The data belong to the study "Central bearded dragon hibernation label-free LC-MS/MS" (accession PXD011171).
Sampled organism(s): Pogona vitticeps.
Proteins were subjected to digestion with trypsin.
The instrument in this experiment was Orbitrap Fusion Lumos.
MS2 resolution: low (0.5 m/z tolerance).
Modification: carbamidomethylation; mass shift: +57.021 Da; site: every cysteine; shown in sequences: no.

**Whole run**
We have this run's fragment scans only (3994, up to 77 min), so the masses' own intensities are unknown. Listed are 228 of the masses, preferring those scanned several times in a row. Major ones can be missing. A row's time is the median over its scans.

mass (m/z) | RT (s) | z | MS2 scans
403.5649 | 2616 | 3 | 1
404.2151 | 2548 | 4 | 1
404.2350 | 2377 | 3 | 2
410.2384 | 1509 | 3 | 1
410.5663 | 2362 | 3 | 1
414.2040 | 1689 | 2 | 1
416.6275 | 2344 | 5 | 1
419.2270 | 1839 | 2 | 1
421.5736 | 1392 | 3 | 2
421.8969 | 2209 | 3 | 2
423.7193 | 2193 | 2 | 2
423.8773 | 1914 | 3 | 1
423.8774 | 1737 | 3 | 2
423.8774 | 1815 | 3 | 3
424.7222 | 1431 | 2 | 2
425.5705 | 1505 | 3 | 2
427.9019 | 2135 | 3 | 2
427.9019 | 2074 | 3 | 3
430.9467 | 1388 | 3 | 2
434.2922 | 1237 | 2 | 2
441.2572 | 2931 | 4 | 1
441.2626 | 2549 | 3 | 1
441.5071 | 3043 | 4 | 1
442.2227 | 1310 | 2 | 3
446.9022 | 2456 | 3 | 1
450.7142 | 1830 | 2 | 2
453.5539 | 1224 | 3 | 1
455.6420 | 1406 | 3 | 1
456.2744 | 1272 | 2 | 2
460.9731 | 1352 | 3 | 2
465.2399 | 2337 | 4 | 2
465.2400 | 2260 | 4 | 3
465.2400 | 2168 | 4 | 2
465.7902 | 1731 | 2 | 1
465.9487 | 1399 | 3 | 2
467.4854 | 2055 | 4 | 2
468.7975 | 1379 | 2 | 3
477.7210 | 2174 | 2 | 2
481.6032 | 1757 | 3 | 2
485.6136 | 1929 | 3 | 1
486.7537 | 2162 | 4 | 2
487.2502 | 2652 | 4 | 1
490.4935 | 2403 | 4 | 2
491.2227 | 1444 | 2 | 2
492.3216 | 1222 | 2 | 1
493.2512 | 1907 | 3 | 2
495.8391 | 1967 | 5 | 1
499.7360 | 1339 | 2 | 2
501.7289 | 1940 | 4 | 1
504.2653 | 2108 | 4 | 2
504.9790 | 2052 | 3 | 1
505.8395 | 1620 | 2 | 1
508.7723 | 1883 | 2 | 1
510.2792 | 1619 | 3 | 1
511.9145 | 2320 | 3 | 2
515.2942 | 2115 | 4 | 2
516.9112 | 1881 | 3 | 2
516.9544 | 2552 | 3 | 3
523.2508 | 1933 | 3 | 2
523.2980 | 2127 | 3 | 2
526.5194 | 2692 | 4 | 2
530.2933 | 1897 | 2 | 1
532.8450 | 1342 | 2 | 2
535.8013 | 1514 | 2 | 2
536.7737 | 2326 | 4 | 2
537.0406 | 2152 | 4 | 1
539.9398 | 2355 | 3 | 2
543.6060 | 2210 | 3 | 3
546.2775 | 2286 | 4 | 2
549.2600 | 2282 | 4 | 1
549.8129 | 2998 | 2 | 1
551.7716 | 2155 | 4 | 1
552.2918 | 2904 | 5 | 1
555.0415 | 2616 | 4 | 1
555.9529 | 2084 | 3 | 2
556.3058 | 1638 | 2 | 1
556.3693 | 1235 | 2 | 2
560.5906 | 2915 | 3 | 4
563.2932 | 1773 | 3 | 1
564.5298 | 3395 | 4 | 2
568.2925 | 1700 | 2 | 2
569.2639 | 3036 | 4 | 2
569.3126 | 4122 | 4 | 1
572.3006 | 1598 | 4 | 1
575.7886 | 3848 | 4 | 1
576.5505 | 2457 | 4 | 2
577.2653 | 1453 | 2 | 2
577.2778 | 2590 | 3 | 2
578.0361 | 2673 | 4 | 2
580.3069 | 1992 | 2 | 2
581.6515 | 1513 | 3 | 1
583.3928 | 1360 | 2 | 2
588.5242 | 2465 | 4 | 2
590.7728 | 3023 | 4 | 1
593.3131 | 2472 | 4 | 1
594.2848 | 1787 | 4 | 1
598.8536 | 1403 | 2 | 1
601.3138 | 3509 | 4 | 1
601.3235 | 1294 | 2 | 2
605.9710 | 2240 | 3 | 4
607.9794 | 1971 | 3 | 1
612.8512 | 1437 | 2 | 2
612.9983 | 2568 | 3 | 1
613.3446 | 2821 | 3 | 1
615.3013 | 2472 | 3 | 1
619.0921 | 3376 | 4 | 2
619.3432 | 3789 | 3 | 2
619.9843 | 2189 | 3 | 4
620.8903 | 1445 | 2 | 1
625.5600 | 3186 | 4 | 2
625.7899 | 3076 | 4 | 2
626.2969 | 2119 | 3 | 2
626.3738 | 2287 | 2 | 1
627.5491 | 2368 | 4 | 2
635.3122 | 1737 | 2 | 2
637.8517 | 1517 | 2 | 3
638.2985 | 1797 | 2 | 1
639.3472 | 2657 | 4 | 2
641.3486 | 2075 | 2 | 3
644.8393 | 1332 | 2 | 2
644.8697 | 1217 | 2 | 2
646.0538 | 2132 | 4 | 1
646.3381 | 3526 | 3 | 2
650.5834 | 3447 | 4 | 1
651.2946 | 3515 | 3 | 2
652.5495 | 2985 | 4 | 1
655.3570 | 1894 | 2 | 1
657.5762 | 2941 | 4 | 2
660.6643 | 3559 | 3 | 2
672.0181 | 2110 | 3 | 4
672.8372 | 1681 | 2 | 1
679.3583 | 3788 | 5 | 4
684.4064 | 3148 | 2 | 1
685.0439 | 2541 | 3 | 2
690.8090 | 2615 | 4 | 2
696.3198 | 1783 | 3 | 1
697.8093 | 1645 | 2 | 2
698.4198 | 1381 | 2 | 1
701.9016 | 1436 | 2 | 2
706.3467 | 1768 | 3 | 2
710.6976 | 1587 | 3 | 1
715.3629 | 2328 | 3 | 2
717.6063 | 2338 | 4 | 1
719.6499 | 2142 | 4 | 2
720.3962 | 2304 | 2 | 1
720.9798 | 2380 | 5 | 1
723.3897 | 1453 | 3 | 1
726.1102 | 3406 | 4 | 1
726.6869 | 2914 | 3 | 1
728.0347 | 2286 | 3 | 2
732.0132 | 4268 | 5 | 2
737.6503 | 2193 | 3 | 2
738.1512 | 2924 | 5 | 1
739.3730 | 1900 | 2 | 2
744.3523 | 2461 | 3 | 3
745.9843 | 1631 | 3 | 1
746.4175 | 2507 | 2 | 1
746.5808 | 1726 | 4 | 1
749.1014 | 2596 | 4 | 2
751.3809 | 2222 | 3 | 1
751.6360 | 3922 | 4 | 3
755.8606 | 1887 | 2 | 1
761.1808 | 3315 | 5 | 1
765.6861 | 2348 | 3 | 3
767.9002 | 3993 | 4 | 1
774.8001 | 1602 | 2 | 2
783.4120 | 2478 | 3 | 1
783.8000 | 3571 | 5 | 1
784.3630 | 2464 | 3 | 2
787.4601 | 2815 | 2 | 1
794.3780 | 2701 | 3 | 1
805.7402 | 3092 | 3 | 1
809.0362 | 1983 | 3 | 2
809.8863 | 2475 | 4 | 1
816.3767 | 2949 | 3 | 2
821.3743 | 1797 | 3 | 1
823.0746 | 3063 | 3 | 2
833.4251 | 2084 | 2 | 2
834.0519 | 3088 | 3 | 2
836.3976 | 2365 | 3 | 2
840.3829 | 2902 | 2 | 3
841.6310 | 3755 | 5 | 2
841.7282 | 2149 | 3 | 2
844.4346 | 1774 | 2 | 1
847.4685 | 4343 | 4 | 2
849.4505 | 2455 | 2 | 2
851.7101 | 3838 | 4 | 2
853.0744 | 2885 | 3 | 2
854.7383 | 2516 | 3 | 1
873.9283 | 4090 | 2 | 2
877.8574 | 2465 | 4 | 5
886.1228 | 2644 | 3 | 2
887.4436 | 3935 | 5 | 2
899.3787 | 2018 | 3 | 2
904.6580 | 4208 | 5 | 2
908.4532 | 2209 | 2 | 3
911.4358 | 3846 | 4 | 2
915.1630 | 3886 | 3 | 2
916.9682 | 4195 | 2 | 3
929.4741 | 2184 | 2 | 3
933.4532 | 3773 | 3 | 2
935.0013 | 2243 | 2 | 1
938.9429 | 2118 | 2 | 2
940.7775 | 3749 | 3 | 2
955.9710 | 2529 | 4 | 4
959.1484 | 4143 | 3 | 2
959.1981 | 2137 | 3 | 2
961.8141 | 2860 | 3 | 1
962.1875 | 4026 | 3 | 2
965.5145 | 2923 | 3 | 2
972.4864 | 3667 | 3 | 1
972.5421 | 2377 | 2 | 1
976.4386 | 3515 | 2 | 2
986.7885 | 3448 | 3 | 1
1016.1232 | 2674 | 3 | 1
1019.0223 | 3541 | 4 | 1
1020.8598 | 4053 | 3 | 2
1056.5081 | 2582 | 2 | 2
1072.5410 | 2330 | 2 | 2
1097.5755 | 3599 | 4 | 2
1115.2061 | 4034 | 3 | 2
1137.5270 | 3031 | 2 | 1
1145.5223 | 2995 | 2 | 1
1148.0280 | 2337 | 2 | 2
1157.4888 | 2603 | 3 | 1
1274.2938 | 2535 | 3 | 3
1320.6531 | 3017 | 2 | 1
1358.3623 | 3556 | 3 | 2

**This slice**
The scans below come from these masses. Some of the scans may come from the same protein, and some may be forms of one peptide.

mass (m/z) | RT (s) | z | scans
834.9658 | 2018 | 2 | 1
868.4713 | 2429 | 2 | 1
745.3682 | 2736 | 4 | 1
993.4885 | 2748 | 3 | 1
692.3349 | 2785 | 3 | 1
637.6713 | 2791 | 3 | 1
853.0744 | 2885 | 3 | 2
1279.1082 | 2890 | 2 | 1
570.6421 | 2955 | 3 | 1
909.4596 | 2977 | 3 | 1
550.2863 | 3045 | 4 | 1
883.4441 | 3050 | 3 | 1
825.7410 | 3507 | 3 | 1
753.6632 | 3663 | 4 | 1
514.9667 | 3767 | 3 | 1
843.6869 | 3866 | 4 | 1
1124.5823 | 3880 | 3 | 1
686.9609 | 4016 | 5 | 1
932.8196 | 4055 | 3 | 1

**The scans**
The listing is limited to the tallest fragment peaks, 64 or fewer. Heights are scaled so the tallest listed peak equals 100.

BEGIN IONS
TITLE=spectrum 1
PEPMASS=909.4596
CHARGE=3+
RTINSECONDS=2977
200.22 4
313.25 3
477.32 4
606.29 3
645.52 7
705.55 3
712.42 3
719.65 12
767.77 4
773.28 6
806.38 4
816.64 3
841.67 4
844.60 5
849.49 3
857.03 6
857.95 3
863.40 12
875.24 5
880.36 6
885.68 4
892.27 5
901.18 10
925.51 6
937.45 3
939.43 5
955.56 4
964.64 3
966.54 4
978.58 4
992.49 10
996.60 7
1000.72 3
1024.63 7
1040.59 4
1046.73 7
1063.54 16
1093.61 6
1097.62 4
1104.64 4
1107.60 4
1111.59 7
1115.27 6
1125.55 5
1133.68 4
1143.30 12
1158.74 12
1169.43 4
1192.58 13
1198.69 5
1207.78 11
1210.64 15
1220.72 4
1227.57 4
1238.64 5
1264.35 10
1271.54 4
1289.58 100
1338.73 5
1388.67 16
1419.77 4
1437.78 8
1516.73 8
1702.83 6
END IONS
Labelled peaks:
- 200.22: b2
- 313.25: b3
- 477.32: y5
- 606.29: y6
- 645.52: y13^2
- 719.65: b14^2
- 806.38: y8
- 863.40: y9
- 901.18: y18^2
- 925.51: b9
- 992.49: y10
- 996.60: a10
- 1024.63: b10
- 1063.54: y11
- 1093.61: b11-H2O
- 1111.59: b11
- 1125.55: b22^2
- 1143.30: y23^2
- 1192.58: y12
- 1198.69: y24-H2O^2
- 1207.78: y24^2
- 1210.64: b12
- 1264.35: y25^2
- 1271.54: y13-H2O
- 1289.58: y13
- 1338.73: b13
- 1388.67: y14
- 1419.77: b14-H2O
- 1437.78: b14
- 1516.73: y15
- 1702.83: y17
Call: AKLEGPEAEVSVKVPEAEGSIEGGGMR
Conf.: tentative
Lower-ranked matches: AKIEGPEAEVSVKVPEAEGSIEGGGMR - tentative

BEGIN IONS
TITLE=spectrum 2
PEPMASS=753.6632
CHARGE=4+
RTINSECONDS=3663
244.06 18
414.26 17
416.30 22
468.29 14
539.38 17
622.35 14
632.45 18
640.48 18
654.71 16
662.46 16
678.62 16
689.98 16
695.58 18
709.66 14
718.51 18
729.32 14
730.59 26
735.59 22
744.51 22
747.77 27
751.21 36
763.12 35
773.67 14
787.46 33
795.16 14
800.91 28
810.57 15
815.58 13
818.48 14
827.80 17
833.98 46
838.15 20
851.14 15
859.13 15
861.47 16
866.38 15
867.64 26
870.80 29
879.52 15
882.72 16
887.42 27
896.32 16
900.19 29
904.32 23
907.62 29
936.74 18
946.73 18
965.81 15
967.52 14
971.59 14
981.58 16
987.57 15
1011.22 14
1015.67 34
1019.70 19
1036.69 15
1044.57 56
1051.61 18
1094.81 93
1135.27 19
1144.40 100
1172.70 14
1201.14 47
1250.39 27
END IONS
Labelled peaks:
- 414.26: b4
- 416.30: y4
- 622.35: y6-H2O
- 640.48: y6
- 709.66: b14-H2O^2
- 718.51: b14^2
- 763.12: y22^3
- 787.46: y7
- 833.98: y24^3
- 866.38: b25^3
- 987.57: y9
- 1015.67: y19^2
- 1044.57: y10
- 1094.81: y21^2
- 1144.40: y22^2
- 1172.70: y11
- 1201.14: y23^2
- 1250.39: y24^2
Call: GLNEVVIVSAVRTPIGSFQGSLFSHPATK
Conf.: confident

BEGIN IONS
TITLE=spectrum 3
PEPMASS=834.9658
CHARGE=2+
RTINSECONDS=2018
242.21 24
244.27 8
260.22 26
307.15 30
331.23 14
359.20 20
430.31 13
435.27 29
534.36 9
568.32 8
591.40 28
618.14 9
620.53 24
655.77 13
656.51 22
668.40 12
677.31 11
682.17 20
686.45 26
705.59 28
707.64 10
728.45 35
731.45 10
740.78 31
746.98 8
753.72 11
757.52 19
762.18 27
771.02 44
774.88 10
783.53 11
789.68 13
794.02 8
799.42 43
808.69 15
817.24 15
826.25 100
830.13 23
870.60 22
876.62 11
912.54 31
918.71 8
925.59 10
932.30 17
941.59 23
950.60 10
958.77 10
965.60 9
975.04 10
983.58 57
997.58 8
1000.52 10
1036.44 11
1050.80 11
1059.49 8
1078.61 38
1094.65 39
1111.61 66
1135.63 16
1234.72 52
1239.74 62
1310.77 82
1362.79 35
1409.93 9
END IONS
Labelled peaks:
- 242.21: b3-H2O
- 260.22: b3
- 307.15: y2
- 331.23: a4
- 359.20: b4
- 430.31: b5
- 435.27: y3
- 534.36: y4
- 568.32: b12^2
- 591.40: y5
- 620.53: y11^2
- 668.40: b7-H2O
- 682.17: b14^2
- 686.45: b7
- 705.59: y13^2
- 728.45: y6
- 740.78: y14^2
- 757.52: b8
- 762.18: b15^2
- 799.42: y7
- 826.25: precursor-H2O^2
- 870.60: b9
- 912.54: y8
- 941.59: b10
- 965.60: y9-H2O
- 983.58: y9
- 1078.61: b11
- 1094.65: y10-NH3
- 1111.61: y10
- 1135.63: b12
- 1234.72: b13
- 1239.74: y11
- 1310.77: y12
- 1362.79: b14
- 1409.93: y13
Call: STAVAKQALAHGVKCK
Conf.: confident

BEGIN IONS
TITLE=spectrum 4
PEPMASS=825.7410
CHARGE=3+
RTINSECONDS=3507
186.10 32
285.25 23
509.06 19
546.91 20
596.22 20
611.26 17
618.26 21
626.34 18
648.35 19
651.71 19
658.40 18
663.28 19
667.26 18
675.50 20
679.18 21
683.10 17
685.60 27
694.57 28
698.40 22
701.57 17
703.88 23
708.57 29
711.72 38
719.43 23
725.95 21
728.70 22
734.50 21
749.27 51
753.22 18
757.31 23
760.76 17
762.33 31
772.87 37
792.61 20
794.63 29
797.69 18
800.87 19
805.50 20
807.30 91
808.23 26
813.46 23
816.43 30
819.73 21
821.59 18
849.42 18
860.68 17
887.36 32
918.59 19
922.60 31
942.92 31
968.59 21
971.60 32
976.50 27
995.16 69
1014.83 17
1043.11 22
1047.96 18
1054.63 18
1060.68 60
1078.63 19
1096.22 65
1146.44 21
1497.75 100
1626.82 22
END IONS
Labelled peaks:
- 186.10: b2
- 285.25: b3
- 749.27: y12^2
- 794.63: y6
- 849.42: b8
- 887.36: y14^2
- 922.60: y7
- 995.16: y16^2
- 1060.68: y17^2
- 1096.22: y18^2
- 1497.75: y12
- 1626.82: y13
Call: ANVAMSQFEPSEYVKYELLEK
Conf.: fairly confident

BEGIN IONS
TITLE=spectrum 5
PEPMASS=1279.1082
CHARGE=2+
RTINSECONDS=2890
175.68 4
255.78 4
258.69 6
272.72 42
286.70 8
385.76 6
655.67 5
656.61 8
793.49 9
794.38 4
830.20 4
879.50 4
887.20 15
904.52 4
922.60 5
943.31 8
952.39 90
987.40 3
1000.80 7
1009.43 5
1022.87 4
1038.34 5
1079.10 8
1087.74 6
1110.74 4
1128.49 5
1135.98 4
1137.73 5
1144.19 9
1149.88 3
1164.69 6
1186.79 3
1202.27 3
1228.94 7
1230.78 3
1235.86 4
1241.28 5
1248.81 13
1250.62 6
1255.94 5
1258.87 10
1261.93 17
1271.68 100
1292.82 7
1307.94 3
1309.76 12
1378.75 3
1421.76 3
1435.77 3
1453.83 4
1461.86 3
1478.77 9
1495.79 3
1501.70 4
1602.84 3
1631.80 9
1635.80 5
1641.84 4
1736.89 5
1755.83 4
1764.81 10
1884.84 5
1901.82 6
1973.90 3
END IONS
Labelled peaks:
- 655.67: y12^2
- 793.49: y7
- 794.38: y7 M+1
- 830.20: y15^2
- 887.20: y16^2
- 904.52: y8-H2O
- 922.60: y8
- 1230.78: b11-H2O
- 1248.81: b11
- 1292.82: y12-NH3
- 1309.76: y12
- 1421.76: y13-NH3
- 1461.86: b14-H2O
- 1478.77: y14-NH3
- 1495.79: y14
- 1635.80: b15
- 1641.84: y15-NH3
- 1736.89: a16
- 1755.83: y16-NH3
- 1764.81: b16
Call: WVVVGDENYGEGSSREHAALEPR
Conf.: confident

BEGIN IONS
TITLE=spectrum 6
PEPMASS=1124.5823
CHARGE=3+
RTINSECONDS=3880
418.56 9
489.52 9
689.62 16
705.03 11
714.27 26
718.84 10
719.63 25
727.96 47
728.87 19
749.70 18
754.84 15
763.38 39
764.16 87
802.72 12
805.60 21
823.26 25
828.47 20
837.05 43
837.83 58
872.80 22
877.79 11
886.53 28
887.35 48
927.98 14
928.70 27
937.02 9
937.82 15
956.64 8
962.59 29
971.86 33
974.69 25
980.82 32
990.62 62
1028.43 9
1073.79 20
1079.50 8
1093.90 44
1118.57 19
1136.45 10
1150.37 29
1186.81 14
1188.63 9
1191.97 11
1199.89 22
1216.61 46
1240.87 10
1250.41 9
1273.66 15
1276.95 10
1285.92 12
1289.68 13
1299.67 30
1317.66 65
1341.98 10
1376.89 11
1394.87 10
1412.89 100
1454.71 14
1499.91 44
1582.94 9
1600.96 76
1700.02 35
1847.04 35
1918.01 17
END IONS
Labelled peaks:
- 689.62: y7
- 719.63: y21^3
- 727.96: b13^2
- 763.38: b14^2
- 837.05: b15^2
- 886.53: b16^2
- 927.98: b17-H2O^2
- 937.02: b17^2
- 956.64: y10-H2O
- 974.69: y10
- 980.82: b18^2
- 990.62: b9
- 1028.43: y20^2
- 1073.79: y11
- 1093.90: b20^2
- 1150.37: b21^2
- 1186.81: y12
- 1188.63: a11
- 1191.97: y23^2
- 1199.89: b22^2
- 1216.61: b11
- 1250.41: b23^2
- 1285.92: b24^2
- 1289.68: a12
- 1299.67: b12-H2O
- 1317.66: b12
- 1341.98: y26^2
- 1376.89: b26-H2O^2
- 1394.87: y14-H2O
- 1412.89: y14
- 1454.71: b13
- 1499.91: y15
- 1582.94: y16-H2O
- 1600.96: y16
- 1700.02: y17
- 1847.04: y18
- 1918.01: y19
Call: NFTGRNDANPETHAFVTSPEIVTALSLAGTLK
Conf.: confident

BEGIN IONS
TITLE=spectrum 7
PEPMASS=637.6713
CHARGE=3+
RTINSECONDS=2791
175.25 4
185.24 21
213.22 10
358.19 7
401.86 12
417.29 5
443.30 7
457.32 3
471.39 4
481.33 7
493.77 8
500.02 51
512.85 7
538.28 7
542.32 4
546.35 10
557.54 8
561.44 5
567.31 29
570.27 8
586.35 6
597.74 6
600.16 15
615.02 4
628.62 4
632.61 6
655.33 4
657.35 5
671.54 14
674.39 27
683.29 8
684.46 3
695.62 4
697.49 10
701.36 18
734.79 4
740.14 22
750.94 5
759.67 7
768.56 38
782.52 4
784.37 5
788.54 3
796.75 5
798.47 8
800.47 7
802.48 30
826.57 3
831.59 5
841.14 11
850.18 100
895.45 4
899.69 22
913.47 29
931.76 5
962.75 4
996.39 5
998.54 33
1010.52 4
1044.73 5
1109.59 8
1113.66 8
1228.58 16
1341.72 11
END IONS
Labelled peaks:
- 175.25: y1
- 185.24: a2
- 213.22: b2
- 358.19: b3-H2O
- 401.86: y6^2
- 417.29: y3
- 457.32: b8^2
- 493.77: y12^3
- 500.02: y8^2
- 542.32: a5
- 546.35: y4
- 557.54: y9^2
- 567.31: y14^3
- 570.27: b5
- 600.16: y15^3
- 615.02: y10^2
- 657.35: y5-NH3
- 671.54: y11^2
- 674.39: y5
- 740.14: y12^2
- 768.56: y13^2
- 784.37: y6-H2O
- 798.47: b7
- 802.48: y6
- 841.14: y14-H2O^2
- 850.18: y14^2
- 895.45: b8-H2O
- 899.69: y15^2
- 913.47: b8
- 998.54: y8
- 1010.52: b9
- 1109.59: b10
- 1113.66: y9
- 1228.58: y10
- 1341.72: y11
Call: IVYGHLDDPVKQEIER
Conf.: confident

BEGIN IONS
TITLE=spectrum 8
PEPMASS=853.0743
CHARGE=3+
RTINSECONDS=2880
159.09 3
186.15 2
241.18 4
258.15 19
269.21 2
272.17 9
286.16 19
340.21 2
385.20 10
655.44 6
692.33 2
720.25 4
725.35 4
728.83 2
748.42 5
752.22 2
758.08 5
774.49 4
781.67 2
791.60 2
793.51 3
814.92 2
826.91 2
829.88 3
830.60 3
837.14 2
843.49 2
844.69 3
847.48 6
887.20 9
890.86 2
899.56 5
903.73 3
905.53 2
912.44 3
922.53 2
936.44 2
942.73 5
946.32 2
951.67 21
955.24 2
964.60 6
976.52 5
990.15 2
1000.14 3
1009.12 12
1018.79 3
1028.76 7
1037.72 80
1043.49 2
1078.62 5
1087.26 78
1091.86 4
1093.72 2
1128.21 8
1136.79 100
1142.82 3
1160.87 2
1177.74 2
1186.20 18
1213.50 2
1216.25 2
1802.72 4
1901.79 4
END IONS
The same neutral mass as scan 5, at another charge and at about the same time. The peaks in common include scan 5's y7, y8, y12^2, y15^2 and y16^2.
Labelled peaks:
- 258.15: a2
- 272.17: y2
- 286.16: b2
- 385.20: b3
- 655.44: y12^2
- 725.35: y20^3
- 748.42: y14^2
- 758.08: y21^3
- 793.51: y7
- 829.88: y15^2
- 887.20: y16^2
- 899.56: b8
- 922.53: y8
- 951.67: y17^2 or b17^2
- 1000.14: y18-H2O^2
- 1009.12: y18^2
- 1037.72: y19^2
- 1078.62: y9
- 1087.26: y20^2
- 1136.79: y21^2
- 1186.20: y22^2
Call: WVVVGDENYGEGSSREHAALEPR
Conf.: confident

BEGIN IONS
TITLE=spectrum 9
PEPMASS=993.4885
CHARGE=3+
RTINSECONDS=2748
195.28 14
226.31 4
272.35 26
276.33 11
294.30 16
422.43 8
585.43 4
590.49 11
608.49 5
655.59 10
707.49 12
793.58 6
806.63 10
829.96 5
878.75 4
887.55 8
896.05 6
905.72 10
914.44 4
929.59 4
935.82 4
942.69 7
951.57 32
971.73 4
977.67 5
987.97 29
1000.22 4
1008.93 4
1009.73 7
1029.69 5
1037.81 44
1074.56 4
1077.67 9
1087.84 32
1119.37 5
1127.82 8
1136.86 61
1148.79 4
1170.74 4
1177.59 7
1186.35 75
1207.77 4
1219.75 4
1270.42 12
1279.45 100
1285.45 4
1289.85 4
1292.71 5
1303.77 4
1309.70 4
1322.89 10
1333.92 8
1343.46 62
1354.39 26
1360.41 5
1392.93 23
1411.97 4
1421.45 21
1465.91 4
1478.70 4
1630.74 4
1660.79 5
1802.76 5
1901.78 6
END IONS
Compared with scan 5, this peptide measures about 421.24 Da heavier. Recurring here: scan 5's y7, y12, y12^2 and y15^2.
Labelled peaks:
- 195.28: b2
- 272.35: y2
- 276.33: b3-H2O
- 294.30: b3
- 422.43: b4
- 585.43: y5
- 590.49: b5-H2O
- 608.49: b5
- 655.59: y12^2
- 707.49: b6
- 793.58: y7
- 806.63: b7
- 829.96: y15^2
- 896.05: y24^3
- 905.72: b8
- 987.97: precursor-H2O^3
- 1000.22: y18-H2O^2
- 1037.81: y19^2
- 1077.67: b10
- 1127.82: y21-H2O^2
- 1136.86: y21^2
- 1148.79: y10-NH3
- 1186.35: y22^2
- 1270.42: y23-H2O^2
- 1279.45: y23^2
- 1289.85: b24^2
- 1303.77: b12-NH3
- 1309.70: y12
- 1343.46: y24^2
- 1354.39: b25^2
- 1392.93: y25^2
- 1421.45: y26^2
- 1465.91: b13-H2O
Call: HGVKWVVVGDENYGEGSSREHAALEPR
Conf.: confident

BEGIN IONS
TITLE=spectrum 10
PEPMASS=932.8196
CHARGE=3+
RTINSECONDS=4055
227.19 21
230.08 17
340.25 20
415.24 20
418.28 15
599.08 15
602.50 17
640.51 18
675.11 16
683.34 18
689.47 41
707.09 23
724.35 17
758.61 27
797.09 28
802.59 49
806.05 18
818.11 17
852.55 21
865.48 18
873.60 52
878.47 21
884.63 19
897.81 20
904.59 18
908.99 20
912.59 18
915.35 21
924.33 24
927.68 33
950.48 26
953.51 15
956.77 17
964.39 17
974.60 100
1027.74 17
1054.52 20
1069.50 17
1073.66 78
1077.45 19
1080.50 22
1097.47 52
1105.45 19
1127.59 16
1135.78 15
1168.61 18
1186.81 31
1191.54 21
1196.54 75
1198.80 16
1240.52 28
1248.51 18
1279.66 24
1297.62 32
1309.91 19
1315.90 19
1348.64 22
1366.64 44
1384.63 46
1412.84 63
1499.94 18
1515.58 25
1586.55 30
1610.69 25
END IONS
Compared with scan 6, the neutral mass is about 575.29 Da lighter. Shared peaks include that scan's y7, y10, y11, y12, y14, y15 and y23^2. Moved by the same mass, divided by the ion's charge: scan 6's b9 to 415.24 (b4 here), b16^2 to 599.08 (b11^2 here), b20^2 to 806.05 (b15^2 here).
Labelled peaks:
- 230.08: b2
- 415.24: b4
- 418.28: y4
- 599.08: b11^2
- 602.50: y6
- 689.47: y7
- 707.09: y14^2
- 724.35: b7-H2O
- 797.09: b15-H2O^2
- 802.59: y8
- 806.05: b15^2
- 873.60: y9
- 924.33: y18^2
- 950.48: b9
- 953.51: b18-H2O^2
- 974.60: y10
- 1054.52: b20^2
- 1073.66: y11
- 1080.50: b10-NH3
- 1097.47: b10
- 1186.81: y12
- 1191.54: y23^2
- 1196.54: b11
- 1279.66: b12-H2O
- 1297.62: b12
- 1315.90: y13
- 1366.64: b13-H2O
- 1384.63: b13
- 1412.84: y14
- 1499.94: y15
- 1610.69: b15
Call: NDANPETHAFVTSPEIVTALSLAGTLK
Conf.: confident

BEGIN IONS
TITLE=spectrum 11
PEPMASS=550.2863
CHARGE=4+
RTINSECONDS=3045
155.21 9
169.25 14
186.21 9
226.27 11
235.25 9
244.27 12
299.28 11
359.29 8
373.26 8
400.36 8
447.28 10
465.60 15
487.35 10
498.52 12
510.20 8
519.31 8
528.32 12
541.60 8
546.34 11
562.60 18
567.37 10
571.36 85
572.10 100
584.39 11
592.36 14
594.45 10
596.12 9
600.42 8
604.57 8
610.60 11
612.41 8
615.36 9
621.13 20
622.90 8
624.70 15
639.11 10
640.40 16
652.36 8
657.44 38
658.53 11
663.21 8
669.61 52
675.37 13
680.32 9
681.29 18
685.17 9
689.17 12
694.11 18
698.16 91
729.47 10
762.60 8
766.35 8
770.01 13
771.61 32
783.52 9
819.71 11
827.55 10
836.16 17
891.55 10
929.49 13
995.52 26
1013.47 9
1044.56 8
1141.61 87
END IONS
Labelled peaks:
- 186.21: b2
- 299.28: b3
- 400.36: b4
- 510.20: b5-H2O
- 528.32: b5
- 571.36: y9^2
- 584.39: y4-NH3
- 600.42: y15^3
- 621.13: y10^2
- 640.40: b6-NH3
- 657.44: b6
- 658.53: b6 M+1
- 669.61: y11^2
- 698.16: y12^2
- 762.60: y13-H2O^2
- 771.61: y13^2
- 836.16: y14^2
- 929.49: y7
- 1044.56: y8
- 1141.61: y9
Call: NALTQEFGPVPDTARYYKK
Conf.: confident

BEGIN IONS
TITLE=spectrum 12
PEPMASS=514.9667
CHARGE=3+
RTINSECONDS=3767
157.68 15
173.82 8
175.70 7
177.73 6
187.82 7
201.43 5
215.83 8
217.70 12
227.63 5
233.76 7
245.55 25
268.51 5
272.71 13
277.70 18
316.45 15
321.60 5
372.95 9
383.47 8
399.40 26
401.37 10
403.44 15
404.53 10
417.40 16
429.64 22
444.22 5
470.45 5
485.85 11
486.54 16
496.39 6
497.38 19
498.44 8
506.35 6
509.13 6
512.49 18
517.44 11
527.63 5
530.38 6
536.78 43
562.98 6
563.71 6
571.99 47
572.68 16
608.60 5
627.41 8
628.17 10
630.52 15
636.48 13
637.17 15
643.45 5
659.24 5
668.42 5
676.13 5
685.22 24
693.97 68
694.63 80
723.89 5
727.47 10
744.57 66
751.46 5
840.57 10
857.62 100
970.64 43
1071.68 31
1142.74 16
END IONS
Labelled peaks:
- 372.95: y6^2
- 429.64: y7^2
- 444.22: a5
- 485.85: y8^2
- 509.13: precursor-H2O^3
- 517.44: y4
- 536.78: y9^2
- 562.98: y10-H2O^2
- 571.99: y10^2
- 627.41: y11-H2O^2
- 630.52: y5
- 636.48: y11^2
- 668.42: b7-H2O
- 685.22: b13^2 or y12-H2O^2
- 693.97: y12^2
- 727.47: y6-NH3
- 744.57: y6
- 840.57: y7-NH3
- 857.62: y7
- 970.64: y8
- 1071.68: y9
- 1142.74: y10
Call: GVDEATIINLLTKR
Conf.: confident

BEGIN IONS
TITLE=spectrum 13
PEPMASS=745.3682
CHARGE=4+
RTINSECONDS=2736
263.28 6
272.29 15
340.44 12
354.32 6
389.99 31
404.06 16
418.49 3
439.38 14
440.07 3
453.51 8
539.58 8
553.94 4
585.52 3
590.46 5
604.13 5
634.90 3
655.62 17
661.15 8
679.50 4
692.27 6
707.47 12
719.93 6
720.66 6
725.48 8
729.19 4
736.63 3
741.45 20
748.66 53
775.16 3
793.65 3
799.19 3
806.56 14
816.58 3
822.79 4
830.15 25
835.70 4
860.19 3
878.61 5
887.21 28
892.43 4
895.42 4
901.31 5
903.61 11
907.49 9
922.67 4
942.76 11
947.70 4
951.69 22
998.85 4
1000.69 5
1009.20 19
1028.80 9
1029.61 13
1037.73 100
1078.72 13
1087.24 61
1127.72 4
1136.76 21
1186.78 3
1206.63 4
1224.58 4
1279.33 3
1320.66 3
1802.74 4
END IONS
The same neutral mass as scan 9, at another charge and at about the same time. Shared peaks include that scan's y2, y5, y7, y12^2, y15^2, y19^2, y21^2 and y23^2.
Labelled peaks:
- 272.29: y2
- 354.32: b6^2
- 404.06: b7^2
- 453.51: b8^2
- 539.58: b10^2
- 553.94: y15^3
- 585.52: y5
- 590.46: b5-H2O
- 604.13: b11^2
- 655.62: y12^2
- 661.15: b12^2
- 679.50: a6
- 692.27: y19^3
- 707.47: b6
- 719.93: y13^2
- 725.48: y20^3
- 748.66: y14^2
- 793.65: y7
- 806.56: b7
- 830.15: y15^2
- 835.70: b15^2
- 887.21: y16^2
- 907.49: b17^2
- 922.67: y8
- 951.69: y17^2
- 1009.20: y18^2
- 1028.80: y19-H2O^2 or b19^2
- 1037.73: y19^2
- 1078.72: y9
- 1087.24: y20^2
- 1127.72: y21-H2O^2
- 1136.76: y21^2
- 1206.63: b11
- 1279.33: y23^2
- 1320.66: b12
Call: HGVKWVVVGDENYGEGSSREHAALEPR
Conf.: confident

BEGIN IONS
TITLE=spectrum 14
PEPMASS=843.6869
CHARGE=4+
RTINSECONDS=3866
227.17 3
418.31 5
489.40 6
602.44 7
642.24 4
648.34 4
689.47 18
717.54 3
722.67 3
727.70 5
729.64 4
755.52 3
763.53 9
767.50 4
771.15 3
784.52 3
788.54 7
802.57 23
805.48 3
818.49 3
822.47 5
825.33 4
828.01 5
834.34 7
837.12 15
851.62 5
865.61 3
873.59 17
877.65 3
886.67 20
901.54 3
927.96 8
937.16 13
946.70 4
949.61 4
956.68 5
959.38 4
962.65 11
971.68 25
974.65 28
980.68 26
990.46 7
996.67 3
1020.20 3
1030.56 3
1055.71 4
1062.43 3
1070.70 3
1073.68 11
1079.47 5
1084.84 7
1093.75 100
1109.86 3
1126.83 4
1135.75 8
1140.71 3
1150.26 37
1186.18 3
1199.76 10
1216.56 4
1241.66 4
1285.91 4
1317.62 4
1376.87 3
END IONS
The same neutral mass as scan 6, in a different charge state and at about the same time. Shared peaks include that scan's b18^2, b20^2, b21^2, b22^2, b24^2, y7, y10 and y11.
Labelled peaks:
- 418.31: y4
- 489.40: y5
- 602.44: y6
- 689.47: y7
- 763.53: b14^2
- 784.52: y8-H2O
- 802.57: y8
- 805.48: b7
- 837.12: b15^2
- 873.59: y9
- 886.67: b16^2
- 927.96: b17-H2O^2
- 937.16: b17^2
- 956.68: y10-H2O
- 971.68: b18-H2O^2
- 974.65: y10
- 980.68: b18^2
- 990.46: b9
- 1055.71: y11-H2O
- 1073.68: y11
- 1093.75: b20^2
- 1150.26: b21^2
- 1199.76: b22^2
- 1216.56: b11
- 1285.91: b24^2
- 1317.62: b12
Call: NFTGRNDANPETHAFVTSPEIVTALSLAGTLK
Conf.: confident

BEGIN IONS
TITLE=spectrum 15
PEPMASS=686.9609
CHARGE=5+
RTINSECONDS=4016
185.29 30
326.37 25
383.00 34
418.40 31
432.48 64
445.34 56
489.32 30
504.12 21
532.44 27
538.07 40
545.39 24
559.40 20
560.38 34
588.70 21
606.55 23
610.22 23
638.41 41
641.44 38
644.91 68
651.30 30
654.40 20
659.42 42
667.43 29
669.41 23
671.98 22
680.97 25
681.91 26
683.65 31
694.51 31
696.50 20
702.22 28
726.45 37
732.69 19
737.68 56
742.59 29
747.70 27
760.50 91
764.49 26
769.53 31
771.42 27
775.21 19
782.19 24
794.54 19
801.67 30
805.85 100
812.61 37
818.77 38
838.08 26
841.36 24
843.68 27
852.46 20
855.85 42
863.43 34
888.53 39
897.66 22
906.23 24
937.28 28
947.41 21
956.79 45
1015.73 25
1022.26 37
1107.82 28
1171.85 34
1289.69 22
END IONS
Labelled peaks:
- 185.29: a2
- 432.48: b7^2
- 445.34: y5
- 538.07: y16^3
- 545.39: b9^2
- 559.40: y11^2
- 560.38: y6
- 610.22: b10^2
- 638.41: b11^2 or y19^3
- 659.42: y7
- 681.91: y20^3
- 683.65: precursor-H2O^5
- 702.22: y14^2
- 726.45: b6
- 737.68: y15^2
- 760.50: y8
- 805.85: y16^2 or b22^3
- 855.85: y17^2
- 863.43: b7
- 888.53: y9
- 906.23: y18^2
- 956.79: y19^2
- 1022.26: y20^2
- 1171.85: y23^2
- 1289.69: y13
Call: VIHDNFHIIEGLMTTVHAITATQKTVDGPSGK
Conf.: confident

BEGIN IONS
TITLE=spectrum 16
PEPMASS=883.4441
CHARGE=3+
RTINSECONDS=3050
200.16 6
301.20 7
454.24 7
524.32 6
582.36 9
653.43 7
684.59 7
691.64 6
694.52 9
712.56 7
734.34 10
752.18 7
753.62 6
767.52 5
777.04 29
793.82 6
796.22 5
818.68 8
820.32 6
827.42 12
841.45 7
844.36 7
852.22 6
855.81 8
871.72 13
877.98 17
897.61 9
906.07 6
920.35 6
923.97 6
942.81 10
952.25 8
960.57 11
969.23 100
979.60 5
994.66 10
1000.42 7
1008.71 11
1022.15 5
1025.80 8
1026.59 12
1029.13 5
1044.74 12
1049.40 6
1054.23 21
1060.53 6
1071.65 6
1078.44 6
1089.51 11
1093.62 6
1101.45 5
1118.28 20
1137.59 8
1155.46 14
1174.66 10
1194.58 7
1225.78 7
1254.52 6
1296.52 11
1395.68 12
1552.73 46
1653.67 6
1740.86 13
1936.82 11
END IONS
Labelled peaks:
- 200.16: b2
- 301.20: b3
- 454.24: b5-NH3
- 524.32: b6-H2O
- 582.36: b7-NH3
- 653.43: y6
- 694.52: b8-H2O
- 712.56: b8
- 734.34: y7-H2O
- 752.18: y7
- 777.04: y14^2
- 827.42: y15^2
- 920.35: y17^2
- 969.23: y18^2
- 994.66: y9
- 1025.80: y19^2
- 1054.23: y20^2
- 1089.51: y21^2
- 1093.62: y10
- 1118.28: y22^2
- 1174.66: y23^2
- 1194.58: y11
- 1552.73: y14
- 1653.67: y15
- 1740.86: y16
- 1936.82: y18
Call: QATLGAGLPVSTPCTTVNKVCASGMK
Conf.: confident

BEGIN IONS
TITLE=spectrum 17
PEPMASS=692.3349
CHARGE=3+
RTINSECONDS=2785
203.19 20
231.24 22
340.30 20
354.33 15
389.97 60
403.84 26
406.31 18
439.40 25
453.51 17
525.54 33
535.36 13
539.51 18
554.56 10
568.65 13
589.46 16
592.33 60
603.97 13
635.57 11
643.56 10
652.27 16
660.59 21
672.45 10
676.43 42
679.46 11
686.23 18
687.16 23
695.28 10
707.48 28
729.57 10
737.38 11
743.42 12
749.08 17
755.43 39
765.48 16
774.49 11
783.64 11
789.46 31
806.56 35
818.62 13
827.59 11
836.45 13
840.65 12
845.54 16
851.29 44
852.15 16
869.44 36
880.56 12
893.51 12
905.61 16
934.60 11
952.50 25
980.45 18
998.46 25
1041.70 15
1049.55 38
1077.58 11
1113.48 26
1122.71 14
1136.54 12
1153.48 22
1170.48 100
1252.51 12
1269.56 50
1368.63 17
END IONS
Relative to scan 9, this peptide measures about 903.46 Da lighter. Shared peaks include scan 9's b6, b7, b8 and b10. Moved by the same mass, divided by the ion's charge: that scan's y12 to 406.31 (y4 here), y23^2 to 827.59 (y15^2 here).
Labelled peaks:
- 354.33: b6^2
- 403.84: b7^2
- 406.31: y4
- 453.51: b8^2
- 535.36: y5
- 539.51: b10^2
- 592.33: y6
- 603.97: b11^2
- 635.57: y12^2
- 679.46: a6
- 707.48: b6
- 737.38: y7-H2O
- 755.43: y7
- 789.46: b7-NH3
- 806.56: b7
- 818.62: y15-H2O^2
- 827.59: y15^2
- 869.44: y8
- 905.61: b8
- 980.45: y9-H2O
- 998.46: y9
- 1077.58: b10
- 1113.48: y10
- 1153.48: y11-NH3
- 1170.48: y11
- 1269.56: y12
- 1368.63: y13
Call: HGVKWVVVGDENYGEGSSR
Conf.: confident

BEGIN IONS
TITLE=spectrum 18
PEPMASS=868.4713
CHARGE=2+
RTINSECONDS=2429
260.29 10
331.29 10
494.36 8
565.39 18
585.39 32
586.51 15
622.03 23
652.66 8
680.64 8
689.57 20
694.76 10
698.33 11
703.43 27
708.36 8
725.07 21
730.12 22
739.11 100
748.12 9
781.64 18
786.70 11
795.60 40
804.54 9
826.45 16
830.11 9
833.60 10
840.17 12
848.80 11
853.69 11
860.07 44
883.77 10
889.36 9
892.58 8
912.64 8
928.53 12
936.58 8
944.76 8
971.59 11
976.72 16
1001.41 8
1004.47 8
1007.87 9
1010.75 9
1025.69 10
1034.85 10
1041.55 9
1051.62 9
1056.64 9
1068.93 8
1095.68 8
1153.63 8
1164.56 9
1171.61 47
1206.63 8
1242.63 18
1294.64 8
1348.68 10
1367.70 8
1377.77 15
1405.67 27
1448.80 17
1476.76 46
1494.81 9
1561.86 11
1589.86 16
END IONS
Labelled peaks:
- 260.29: y2
- 331.29: y3
- 494.36: y4
- 565.39: y5
- 622.03: b11^2
- 703.43: b12^2
- 739.11: b13^2 or y13-H2O^2
- 748.12: y13^2
- 795.60: b14^2 or y14-H2O^2
- 804.54: y14^2
- 928.53: b8
- 1051.62: y9
- 1056.64: b9
- 1153.63: b10-H2O
- 1171.61: b10
- 1242.63: b11
- 1294.64: y11
- 1377.77: a12
- 1405.67: b12
- 1448.80: a13
- 1476.76: b13
- 1494.81: y13
- 1561.86: a14
- 1589.86: b14
Call: KLSISRENQDAYAIK
Conf.: confident

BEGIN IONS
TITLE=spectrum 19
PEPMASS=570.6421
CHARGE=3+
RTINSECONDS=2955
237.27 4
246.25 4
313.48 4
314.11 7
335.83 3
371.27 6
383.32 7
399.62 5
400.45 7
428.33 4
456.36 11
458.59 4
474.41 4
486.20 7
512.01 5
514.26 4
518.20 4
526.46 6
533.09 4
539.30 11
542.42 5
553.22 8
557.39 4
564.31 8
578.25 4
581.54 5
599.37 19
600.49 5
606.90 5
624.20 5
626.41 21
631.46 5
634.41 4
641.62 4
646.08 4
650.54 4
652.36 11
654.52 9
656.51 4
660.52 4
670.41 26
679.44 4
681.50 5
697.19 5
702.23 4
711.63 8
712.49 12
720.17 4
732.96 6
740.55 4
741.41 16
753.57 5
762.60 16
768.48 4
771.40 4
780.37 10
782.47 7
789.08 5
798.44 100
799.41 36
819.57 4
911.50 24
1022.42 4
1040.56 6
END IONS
Labelled peaks: -
Call: not identified

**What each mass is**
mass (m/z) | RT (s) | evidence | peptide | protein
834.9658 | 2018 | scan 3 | STAVAKQALAHGVKCK | ACO2
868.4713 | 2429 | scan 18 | KLSISRENQDAYAIK | ACAT1
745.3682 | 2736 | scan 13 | HGVKWVVVGDENYGEGSSREHAALEPR | ACO2
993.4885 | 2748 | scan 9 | HGVKWVVVGDENYGEGSSREHAALEPR | ACO2
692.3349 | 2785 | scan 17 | HGVKWVVVGDENYGEGSSR | ACO2
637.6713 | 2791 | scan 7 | IVYGHLDDPVKQEIER | ACO2
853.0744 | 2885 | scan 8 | WVVVGDENYGEGSSREHAALEPR | ACO2
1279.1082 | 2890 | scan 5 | WVVVGDENYGEGSSREHAALEPR | ACO2
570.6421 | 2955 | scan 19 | unlabelled | -
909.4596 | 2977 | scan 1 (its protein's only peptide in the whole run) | AKLEGPEAEVSVKVPEAEGSIEGGGMR (I or L uncertain) | AHNAK2 (rests on one peptide)
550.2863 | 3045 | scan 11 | NALTQEFGPVPDTARYYKK | ACO2
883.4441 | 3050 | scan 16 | QATLGAGLPVSTPCTTVNKVCASGMK | ACAT1
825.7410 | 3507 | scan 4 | ANVAMSQFEPSEYVKYELLEK | ACO2
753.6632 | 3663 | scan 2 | GLNEVVIVSAVRTPIGSFQGSLFSHPATK | ACAT1
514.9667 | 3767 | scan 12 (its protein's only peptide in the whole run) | GVDEATIINLLTKR | ANXA1 (rests on one peptide)
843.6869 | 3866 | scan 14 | NFTGRNDANPETHAFVTSPEIVTALSLAGTLK | ACO2
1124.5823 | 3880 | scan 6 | NFTGRNDANPETHAFVTSPEIVTALSLAGTLK | ACO2
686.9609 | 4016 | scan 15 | VIHDNFHIIEGLMTTVHAITATQKTVDGPSGK | GAPDH
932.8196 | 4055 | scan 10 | NDANPETHAFVTSPEIVTALSLAGTLK | ACO2

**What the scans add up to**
- Scans 2, 16 and 18: 3 peptides of acetyl-CoA C-acetyltransferase (ACAT1, A0A6J0UHU2). These scans cover residues 27-55, 95-120 and 192-206 of its 416 residues.
- Scans 3, 4, 5, 6, 7, 8, 9, 10, 11, 13, 14 and 17: 9 peptides of Aconitate hydratase, mitochondrial (ACO2, A0A6J0T4R1). These scans cover residues 32-52, 71-86, 398-413, 477-508 and 636-681 of its 783 residues.